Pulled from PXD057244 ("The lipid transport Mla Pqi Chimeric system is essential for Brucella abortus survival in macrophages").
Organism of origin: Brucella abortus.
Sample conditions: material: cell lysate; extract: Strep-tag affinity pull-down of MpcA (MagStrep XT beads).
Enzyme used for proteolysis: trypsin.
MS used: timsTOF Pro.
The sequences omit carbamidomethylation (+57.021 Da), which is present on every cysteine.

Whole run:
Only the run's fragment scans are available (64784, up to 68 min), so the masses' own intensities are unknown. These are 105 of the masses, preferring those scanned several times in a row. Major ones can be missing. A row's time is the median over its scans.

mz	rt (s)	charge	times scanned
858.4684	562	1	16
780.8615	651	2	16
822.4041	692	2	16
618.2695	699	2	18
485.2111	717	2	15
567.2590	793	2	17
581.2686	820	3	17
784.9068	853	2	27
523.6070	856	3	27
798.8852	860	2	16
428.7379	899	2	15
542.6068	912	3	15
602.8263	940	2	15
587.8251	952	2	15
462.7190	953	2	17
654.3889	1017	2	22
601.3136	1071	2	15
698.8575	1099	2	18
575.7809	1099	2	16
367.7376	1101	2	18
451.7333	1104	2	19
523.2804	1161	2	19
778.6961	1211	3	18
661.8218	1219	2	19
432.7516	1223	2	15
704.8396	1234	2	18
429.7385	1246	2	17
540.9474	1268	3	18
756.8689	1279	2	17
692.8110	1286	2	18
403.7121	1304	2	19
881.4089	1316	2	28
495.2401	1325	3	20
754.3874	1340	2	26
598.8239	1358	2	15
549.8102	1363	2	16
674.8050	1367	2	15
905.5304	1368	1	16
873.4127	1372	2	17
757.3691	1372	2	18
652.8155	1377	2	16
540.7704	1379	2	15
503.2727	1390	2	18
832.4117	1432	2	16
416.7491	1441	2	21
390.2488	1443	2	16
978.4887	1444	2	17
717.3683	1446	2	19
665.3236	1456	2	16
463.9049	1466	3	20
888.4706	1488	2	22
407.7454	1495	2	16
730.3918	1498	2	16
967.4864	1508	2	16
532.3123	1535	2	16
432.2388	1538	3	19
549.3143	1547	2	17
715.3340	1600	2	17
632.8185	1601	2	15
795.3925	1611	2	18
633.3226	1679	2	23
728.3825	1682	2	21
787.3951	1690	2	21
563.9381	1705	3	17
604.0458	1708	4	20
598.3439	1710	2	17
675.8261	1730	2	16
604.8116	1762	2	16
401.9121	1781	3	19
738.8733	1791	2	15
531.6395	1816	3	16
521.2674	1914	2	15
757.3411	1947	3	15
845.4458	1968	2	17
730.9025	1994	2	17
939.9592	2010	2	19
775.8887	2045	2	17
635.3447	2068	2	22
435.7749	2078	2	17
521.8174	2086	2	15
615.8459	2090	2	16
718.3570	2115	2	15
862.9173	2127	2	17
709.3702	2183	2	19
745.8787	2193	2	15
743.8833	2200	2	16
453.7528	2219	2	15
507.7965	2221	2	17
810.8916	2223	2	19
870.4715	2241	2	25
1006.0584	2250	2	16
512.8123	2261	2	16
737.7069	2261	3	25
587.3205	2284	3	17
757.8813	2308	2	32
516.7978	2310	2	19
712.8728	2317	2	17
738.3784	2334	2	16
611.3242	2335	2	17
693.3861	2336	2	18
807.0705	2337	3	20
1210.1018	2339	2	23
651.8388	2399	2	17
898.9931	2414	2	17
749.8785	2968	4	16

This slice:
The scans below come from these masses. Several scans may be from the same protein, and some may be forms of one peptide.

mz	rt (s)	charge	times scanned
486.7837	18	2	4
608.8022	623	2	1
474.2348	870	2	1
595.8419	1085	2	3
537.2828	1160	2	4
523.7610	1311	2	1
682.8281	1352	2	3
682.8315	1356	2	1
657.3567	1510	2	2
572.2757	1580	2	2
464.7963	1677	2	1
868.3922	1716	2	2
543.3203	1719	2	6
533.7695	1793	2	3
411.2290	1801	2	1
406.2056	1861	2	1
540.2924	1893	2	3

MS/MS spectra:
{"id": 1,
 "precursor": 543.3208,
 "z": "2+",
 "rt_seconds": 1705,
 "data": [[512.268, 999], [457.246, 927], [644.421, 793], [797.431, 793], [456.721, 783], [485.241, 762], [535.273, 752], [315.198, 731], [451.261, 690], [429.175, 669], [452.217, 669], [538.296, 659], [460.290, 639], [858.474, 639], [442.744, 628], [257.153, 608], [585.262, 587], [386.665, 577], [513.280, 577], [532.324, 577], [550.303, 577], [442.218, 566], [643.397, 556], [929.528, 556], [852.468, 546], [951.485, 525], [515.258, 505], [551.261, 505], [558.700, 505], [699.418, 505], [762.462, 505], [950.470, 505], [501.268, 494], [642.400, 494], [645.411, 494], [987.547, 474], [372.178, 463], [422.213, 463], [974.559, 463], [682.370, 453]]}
Proposed peptide: LAEQIAATIR - tentative
Source protein: DNA 3'-5' helicase (BruAb1_2078, Q57AF7), if the peptide is right
Peak annotations:
- y4, 460.290
- y6, 644.421
- y8++, 451.261
- y8-NH3++, 442.744
- b5-NH3, 538.296

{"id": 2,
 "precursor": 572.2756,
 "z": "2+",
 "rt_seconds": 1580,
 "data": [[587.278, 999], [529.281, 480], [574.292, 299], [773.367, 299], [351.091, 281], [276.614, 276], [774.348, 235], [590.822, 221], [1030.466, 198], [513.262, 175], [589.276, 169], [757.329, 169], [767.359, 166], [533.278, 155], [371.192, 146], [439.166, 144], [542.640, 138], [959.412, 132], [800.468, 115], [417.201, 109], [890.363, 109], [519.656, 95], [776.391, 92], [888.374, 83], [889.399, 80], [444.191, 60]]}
Proposed peptide: IAADWPDAER - confident
Source protein: DNA 3'-5' helicase (BruAb1_2078, Q57AF7)
Peak annotations:
- y5, 587.278
- y6, 773.367
- y7, 888.374
- y8, 959.412
- y9, 1030.466
- b4, 371.192

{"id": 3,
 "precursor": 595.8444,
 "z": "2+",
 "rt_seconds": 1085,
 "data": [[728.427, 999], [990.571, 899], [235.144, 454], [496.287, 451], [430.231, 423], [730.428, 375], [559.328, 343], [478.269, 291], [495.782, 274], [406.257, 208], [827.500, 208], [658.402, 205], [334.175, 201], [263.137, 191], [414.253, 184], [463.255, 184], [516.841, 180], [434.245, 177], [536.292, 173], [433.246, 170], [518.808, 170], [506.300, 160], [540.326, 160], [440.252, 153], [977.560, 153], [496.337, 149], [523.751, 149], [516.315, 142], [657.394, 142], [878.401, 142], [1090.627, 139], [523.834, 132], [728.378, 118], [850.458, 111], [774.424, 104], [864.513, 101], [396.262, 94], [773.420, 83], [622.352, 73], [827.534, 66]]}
Proposed peptide: TVYVAVKPDAK - confident
Source protein: Membrane-anchored protein (BruAb1_0909, Q57DL0)
Peak annotations:
- y4, 430.231
- y6, 657.394
- y7, 728.427
- y8, 827.500
- y8++, 414.253
- y9, 990.571
- y9++, 495.782
- b4, 463.255
- b9-H2O++, 478.269
- int. YVA, 334.175
- int. AVKP, 396.262
- int. VYVA, 433.246
- int. VKPD, 440.252

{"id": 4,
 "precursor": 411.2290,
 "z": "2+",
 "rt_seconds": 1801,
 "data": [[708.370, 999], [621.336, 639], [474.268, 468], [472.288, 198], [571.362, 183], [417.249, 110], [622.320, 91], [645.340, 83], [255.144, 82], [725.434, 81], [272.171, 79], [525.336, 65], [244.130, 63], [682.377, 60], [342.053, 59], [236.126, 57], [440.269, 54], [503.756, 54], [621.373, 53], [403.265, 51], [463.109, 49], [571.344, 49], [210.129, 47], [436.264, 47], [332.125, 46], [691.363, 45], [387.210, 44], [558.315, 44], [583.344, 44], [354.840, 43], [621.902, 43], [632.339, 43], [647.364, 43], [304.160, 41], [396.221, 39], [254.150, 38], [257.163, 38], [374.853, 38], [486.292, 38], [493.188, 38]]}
Proposed peptide: LSFGIER - confident
Source protein: Membrane-anchored protein (BruAb1_0909, Q57DL0)
Peak annotations:
- y2, 304.160
- y3, 417.249
- y4, 474.268
- y5, 621.336
- y6, 708.370

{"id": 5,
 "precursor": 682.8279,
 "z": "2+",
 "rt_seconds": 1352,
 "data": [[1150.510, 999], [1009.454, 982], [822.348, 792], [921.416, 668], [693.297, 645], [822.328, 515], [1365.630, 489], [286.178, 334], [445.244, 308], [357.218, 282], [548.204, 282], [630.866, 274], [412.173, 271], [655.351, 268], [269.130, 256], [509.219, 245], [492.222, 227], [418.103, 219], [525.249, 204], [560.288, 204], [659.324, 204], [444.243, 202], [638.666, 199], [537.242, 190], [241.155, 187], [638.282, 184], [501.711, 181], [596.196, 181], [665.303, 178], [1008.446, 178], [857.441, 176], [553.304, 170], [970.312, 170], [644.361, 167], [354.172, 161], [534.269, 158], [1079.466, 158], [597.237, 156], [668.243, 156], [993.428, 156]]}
Proposed peptide: TIAASVENADMSR - confident
Source protein: Erythritol catabolism regulatory protein EryD (eryD, Q2YIQ4)
Peak annotations:
- y6, 693.297
- y7, 822.348
- y8, 921.416
- y9, 1008.446
- y10, 1079.466
- y11, 1150.510
- b3, 286.178
- b4, 357.218
- b5, 444.243
- b9, 857.441

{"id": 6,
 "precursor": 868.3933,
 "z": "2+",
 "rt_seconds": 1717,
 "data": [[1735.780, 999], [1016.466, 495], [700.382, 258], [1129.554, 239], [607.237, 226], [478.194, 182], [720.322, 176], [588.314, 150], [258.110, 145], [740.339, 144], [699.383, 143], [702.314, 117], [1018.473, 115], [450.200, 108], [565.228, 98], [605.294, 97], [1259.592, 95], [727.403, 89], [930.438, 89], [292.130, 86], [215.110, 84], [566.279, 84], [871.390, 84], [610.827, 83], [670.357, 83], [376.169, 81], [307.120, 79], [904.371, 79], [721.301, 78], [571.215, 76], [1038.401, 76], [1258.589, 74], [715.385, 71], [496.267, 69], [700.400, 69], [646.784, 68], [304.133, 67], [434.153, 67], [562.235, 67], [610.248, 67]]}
Proposed peptide: GEAGYEISDDPEANIR - fairly confident
Source protein: Membrane-anchored protein (BruAb1_0909, Q57DL0)
Peak annotations:
- y6, 699.383
- y9, 1016.466
- y10, 1129.554
- y11, 1258.589
- b3, 258.110
- b5, 478.194
- b6, 607.237
- b7, 720.322
- b7-H2O, 702.314
- b9-H2O, 904.371
- a5, 450.200
- p, 1735.780
- int. AGY, 292.130
- y11 M+1, 1259.592

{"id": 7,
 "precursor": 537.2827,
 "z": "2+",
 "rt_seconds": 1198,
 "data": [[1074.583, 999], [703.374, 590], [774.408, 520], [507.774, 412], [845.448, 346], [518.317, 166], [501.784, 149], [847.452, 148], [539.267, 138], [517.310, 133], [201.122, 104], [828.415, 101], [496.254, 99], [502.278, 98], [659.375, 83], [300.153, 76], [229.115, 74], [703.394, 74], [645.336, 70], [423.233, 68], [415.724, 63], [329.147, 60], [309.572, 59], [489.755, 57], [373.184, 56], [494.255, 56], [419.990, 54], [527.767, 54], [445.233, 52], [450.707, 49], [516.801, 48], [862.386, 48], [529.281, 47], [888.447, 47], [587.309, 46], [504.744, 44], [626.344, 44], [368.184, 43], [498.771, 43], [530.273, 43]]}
Proposed peptide: DLAAGETQIR - fairly confident
Source protein: Membrane-anchored protein (BruAb1_0909, Q57DL0)
Peak annotations:
- y4, 517.310
- y6, 703.374
- y7, 774.408
- y8, 845.448
- y8++, 423.233
- b2, 229.115
- b3, 300.153
- y8-NH3, 828.415
- a2, 201.122
- int. AAGE, 329.147

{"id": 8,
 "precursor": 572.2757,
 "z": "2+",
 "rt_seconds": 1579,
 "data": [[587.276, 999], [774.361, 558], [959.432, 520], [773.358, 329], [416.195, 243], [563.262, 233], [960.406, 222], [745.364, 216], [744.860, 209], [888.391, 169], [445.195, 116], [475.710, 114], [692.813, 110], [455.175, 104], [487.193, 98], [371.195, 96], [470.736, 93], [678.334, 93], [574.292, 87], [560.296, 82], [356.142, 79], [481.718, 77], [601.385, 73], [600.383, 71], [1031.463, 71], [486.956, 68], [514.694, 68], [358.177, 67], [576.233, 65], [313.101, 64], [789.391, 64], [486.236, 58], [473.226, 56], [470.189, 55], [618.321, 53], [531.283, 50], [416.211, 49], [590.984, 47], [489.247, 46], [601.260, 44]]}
Same precursor as scan 2 and at about the same time. Recurring here: scan 2's b4, y5, y6, y7 and y8.
Proposed peptide: IAADWPDAER - fairly confident
Source protein: DNA 3'-5' helicase (BruAb1_2078, Q57AF7)
Peak annotations:
- y5, 587.276
- y6, 773.358
- y7, 888.391
- y8, 959.432
- b4, 371.195
- y3-NH3, 358.177
- p-H2O++, 563.262

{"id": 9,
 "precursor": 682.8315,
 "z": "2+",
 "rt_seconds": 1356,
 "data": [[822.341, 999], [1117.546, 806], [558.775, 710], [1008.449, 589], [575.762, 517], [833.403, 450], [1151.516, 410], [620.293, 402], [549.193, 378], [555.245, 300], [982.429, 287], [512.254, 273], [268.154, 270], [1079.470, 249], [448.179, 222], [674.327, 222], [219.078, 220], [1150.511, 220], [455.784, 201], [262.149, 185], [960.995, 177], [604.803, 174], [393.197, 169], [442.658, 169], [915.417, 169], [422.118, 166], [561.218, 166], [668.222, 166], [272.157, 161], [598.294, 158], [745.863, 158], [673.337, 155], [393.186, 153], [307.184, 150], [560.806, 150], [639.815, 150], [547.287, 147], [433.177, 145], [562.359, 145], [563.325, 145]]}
Same precursor as scan 5 and at about the same time. The peaks in common include scan 5's y7, y9, y10 and y11.
Proposed peptide: TIAASVENADMSR - confident
Source protein: Erythritol catabolism regulatory protein EryD (eryD, Q2YIQ4)
Peak annotations:
- y2, 262.149
- y3, 393.197
- y7, 822.341
- y9, 1008.449
- y10, 1079.470
- y11, 1150.511
- y11++, 575.762
- p-NH3++, 674.327

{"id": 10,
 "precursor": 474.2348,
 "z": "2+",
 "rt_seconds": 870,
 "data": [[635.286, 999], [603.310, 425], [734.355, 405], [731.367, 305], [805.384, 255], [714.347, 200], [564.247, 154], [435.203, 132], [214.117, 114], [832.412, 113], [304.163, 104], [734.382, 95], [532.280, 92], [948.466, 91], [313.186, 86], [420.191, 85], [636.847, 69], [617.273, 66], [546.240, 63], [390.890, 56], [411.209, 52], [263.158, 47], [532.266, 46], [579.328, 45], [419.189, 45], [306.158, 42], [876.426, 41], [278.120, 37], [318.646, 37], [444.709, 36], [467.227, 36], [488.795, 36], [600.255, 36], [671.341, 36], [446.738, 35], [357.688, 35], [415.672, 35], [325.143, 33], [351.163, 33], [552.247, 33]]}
Proposed peptide: AAAVAM[Oxidation]QNR - doubtful / AAAAVM[Oxidation]QNR - doubtful
Peak annotations for the leading candidate:
- y4, 564.247
- y5, 635.286
- y6, 734.355
- y7, 805.384
- y8, 876.426
- b3, 214.117
- b4, 313.186
- y4-H2O, 546.240

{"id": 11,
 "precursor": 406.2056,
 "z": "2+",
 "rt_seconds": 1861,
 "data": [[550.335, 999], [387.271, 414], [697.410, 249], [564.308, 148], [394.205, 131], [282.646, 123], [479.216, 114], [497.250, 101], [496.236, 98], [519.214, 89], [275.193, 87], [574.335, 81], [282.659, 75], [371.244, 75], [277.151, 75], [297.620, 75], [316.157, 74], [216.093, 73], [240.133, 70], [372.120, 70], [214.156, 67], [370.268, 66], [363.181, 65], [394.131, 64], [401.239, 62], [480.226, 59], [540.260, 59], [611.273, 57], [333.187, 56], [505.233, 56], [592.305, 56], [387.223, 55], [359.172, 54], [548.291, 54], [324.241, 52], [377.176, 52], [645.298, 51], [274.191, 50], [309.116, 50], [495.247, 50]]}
Proposed peptide: unidentified

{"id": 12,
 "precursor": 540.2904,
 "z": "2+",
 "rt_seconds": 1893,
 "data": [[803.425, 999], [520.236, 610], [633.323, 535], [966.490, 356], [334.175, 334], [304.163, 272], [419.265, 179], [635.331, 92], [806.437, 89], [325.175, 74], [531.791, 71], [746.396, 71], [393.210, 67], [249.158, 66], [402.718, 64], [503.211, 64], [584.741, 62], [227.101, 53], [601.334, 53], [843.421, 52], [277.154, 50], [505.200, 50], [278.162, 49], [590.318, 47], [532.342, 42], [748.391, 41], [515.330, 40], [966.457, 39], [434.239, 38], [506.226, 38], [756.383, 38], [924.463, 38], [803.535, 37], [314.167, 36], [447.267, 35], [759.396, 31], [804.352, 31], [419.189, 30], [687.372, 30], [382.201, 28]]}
Proposed peptide: LYGLITDER - confident
Source protein: Erythritol catabolism regulatory protein EryD (eryD, Q2YIQ4)
Peak annotations:
- y2, 304.163
- y3, 419.189
- y4, 520.236
- y5, 633.323
- y6, 746.396
- y7, 803.425
- y8, 966.490
- b2, 277.154
- b3, 334.175
- b4, 447.267
- y4-NH3, 503.211
- y7-H2O++, 393.210
- a2, 249.158
- a4, 419.265

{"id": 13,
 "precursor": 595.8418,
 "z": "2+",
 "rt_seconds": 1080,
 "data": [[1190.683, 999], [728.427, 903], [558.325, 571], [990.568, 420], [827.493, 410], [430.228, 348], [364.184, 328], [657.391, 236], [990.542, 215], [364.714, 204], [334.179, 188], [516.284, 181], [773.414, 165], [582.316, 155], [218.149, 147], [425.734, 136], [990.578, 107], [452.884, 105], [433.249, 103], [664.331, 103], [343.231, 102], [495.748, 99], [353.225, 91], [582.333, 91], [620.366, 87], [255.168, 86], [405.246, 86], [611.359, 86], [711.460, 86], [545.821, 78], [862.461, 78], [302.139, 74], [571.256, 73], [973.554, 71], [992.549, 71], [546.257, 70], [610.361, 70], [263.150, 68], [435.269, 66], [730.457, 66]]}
The same precursor as scan 3 and at about the same time. The peaks in common include scan 3's y4, y6, y7, y8 and y9.
Proposed peptide: TVYVAVKPDAK - confident
Source protein: Membrane-anchored protein (BruAb1_0909, Q57DL0)
Peak annotations:
- y2, 218.149
- y4, 430.228
- y5, 558.325
- y6, 657.391
- y7, 728.427
- y7++, 364.714
- y8, 827.493
- y9, 990.568
- b3, 364.184
- b9, 973.554
- y8-H2O++, 405.246
- b5-H2O, 516.284

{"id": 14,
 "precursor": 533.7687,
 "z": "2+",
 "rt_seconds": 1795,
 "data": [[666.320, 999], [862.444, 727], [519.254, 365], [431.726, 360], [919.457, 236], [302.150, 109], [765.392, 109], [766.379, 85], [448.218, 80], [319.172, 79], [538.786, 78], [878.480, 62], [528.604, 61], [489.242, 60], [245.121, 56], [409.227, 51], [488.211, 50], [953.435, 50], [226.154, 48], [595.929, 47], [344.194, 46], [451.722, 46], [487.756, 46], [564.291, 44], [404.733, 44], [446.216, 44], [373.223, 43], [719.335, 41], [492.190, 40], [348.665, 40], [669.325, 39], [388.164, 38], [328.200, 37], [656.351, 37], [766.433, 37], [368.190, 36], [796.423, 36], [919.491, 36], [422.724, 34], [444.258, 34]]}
Proposed peptide: FGPVFAEGSR - confident
Source protein: DNA 3'-5' helicase (BruAb1_2078, Q57AF7)
Peak annotations:
- y3, 319.172
- y4, 448.218
- y5, 519.254
- y6, 666.320
- y7, 765.392
- y8, 862.444
- y8++, 431.726
- y9, 919.457
- b3, 302.150
- y2-NH3, 245.121
- y8-H2O++, 422.724
- y9-NH3++, 451.722

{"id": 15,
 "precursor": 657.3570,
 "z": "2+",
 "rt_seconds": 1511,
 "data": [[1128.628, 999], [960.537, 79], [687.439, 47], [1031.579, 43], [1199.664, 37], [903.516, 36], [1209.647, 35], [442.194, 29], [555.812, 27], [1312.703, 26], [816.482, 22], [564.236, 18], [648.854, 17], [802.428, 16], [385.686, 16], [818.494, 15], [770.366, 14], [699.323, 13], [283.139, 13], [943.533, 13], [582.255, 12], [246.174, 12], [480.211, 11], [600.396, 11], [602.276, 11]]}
Proposed peptide: no peptide assigned

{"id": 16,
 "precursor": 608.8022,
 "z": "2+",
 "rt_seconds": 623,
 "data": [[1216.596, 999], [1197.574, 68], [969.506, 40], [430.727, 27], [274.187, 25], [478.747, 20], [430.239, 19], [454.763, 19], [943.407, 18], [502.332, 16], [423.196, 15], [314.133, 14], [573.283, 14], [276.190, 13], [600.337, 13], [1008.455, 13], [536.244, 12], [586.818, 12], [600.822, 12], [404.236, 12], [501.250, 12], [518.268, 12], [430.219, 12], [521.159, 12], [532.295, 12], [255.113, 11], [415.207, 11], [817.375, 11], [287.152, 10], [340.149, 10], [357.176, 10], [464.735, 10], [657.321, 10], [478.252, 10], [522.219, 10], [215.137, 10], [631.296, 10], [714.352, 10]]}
Proposed peptide: ELDQGRDEVR - tentative
Source protein: DNA 3'-5' helicase (BruAb1_2078, Q57AF7), if the peptide is right
Peak annotations:
- y2, 274.187
- y7++, 430.219
- b8, 943.407
- y5-NH3, 657.321
- y6-NH3, 714.352
- b3-H2O, 340.149
- a2, 215.137
- p, 1216.596

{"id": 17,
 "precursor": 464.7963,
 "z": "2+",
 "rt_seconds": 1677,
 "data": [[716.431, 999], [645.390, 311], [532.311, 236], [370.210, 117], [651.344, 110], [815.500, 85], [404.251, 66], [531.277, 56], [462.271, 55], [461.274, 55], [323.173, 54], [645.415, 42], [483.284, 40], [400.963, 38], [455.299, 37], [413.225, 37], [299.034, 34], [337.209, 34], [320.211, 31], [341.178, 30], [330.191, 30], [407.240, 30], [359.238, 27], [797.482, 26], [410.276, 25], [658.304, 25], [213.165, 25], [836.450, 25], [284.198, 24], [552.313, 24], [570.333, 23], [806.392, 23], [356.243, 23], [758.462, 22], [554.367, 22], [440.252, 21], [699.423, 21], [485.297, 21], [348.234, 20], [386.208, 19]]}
Proposed peptide: IVALAGGLSK - confident
Source protein: Erythritol catabolism regulatory protein EryD (eryD, Q2YIQ4)
Peak annotations:
- y4, 404.251
- y5, 461.274
- y6, 532.311
- y7, 645.390
- y8, 716.431
- y9, 815.500
- b3, 284.198
- y9-H2O, 797.482

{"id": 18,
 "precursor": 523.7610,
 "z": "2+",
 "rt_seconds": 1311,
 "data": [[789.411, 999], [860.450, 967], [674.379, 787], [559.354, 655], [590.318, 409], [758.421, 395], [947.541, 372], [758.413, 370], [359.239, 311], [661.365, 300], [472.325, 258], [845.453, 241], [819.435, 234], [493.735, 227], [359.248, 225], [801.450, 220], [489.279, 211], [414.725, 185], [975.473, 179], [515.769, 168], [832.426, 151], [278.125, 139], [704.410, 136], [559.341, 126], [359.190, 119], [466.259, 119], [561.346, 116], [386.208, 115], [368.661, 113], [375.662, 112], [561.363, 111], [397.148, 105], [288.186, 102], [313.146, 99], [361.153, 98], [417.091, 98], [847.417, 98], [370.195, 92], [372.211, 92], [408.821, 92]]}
Proposed peptide: ADADDSLALR - confident
Source protein: Erythritol catabolism regulatory protein EryD (eryD, Q2YIQ4)
Peak annotations:
- y3, 359.239
- y4, 472.325
- y5, 559.354
- y6, 674.379
- y7, 789.411
- y8, 860.450
- y9, 975.473
- y7-H2O++, 386.208

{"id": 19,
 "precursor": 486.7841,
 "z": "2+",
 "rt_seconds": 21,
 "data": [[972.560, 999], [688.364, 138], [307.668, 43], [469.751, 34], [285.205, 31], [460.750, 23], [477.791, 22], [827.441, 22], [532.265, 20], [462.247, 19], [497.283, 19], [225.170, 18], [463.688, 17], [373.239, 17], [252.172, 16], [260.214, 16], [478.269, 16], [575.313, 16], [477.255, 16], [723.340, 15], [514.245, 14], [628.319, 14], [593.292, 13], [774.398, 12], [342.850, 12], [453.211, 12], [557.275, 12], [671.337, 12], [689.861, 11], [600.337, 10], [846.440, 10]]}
Proposed peptide: unassigned

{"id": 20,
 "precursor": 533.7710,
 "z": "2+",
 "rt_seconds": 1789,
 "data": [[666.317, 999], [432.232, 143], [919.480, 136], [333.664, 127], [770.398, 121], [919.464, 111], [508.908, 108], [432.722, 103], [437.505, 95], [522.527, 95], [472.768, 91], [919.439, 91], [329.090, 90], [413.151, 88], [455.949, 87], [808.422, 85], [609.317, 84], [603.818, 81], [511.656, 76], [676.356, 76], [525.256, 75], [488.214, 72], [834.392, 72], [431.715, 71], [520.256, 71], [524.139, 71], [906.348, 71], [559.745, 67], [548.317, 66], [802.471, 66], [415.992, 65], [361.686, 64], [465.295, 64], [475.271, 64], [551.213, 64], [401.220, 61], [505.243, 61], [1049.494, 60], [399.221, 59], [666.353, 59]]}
Proposed peptide: FGPVFAEGSR - tentative
Source protein: DNA 3'-5' helicase (BruAb1_2078, Q57AF7), if the peptide is right
Peak annotations:
- y6, 666.317
- y6++, 333.664
- y9, 919.464
- b4, 401.220
- p-NH3++, 525.256

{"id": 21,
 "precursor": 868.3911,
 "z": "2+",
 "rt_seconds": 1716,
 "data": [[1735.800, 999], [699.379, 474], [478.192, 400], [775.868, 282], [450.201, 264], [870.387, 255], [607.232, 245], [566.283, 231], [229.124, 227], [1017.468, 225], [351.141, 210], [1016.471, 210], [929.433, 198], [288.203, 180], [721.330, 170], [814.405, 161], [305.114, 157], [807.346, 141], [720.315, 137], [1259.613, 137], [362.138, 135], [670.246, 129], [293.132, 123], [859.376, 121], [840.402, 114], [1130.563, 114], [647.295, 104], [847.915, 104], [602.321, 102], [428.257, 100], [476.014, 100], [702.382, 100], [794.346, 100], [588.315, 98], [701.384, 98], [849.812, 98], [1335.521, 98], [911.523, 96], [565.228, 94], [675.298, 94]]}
Same precursor as scan 6 and at about the same time. Shared peaks include scan 6's b5, b6, b7, y6 and y9.
Proposed peptide: GEAGYEISDDPEANIR - confident
Source protein: Membrane-anchored protein (BruAb1_0909, Q57DL0)
Peak annotations:
- y2, 288.203
- y5, 602.321
- y6, 699.379
- y7, 814.405
- y8, 929.433
- y9, 1016.471
- b5, 478.192
- b6, 607.232
- b7, 720.315
- b8, 807.346
- p-H2O++, 859.376
- y9 M+1, 1017.468

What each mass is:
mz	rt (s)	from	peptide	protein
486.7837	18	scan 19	no label	-
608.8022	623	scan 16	ELDQGRDEVR (uncertain)	DNA 3'-5' helicase (Q57AF7), if the peptide is right
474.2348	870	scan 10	AAAVAM[Oxidation]QNR (only a guess)	-
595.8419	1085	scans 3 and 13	TVYVAVKPDAK	Membrane-anchored protein (Q57DL0)
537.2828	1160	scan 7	DLAAGETQIR	Membrane-anchored protein (Q57DL0)
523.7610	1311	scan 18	ADADDSLALR	eryD
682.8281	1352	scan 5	TIAASVENADMSR	eryD
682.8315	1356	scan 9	TIAASVENADMSR	eryD
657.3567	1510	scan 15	no label	-
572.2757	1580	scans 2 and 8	IAADWPDAER	DNA 3'-5' helicase (Q57AF7)
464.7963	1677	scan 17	IVALAGGLSK	eryD
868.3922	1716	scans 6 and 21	GEAGYEISDDPEANIR	Membrane-anchored protein (Q57DL0)
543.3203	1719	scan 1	LAEQIAATIR (only a guess)	DNA 3'-5' helicase (Q57AF7), if the peptide is right
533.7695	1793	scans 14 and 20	FGPVFAEGSR	DNA 3'-5' helicase (Q57AF7)
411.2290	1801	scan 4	LSFGIER	Membrane-anchored protein (Q57DL0)
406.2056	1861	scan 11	no label	-
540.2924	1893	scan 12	LYGLITDER	eryD

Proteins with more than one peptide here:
- Scans 2, 8 and 14: 2 peptides of DNA 3'-5' helicase (BruAb1_2078, Q57AF7). These scans cover residues 1025-1034 and 1050-1059 of its 1180 residues. Scans 1, 16 and 20 may belong here too.
- Scans 3, 4, 6, 7, 13 and 21: 4 peptides of Membrane-anchored protein (BruAb1_0909, Q57DL0). These scans cover residues 82-92 and 107-139 of its 189 residues.
- Scans 5, 9, 12, 17 and 18: 4 peptides of Erythritol catabolism regulatory protein EryD (eryD, Q2YIQ4). These scans cover residues 2-11, 261-283 and 296-304 of its 316 residues.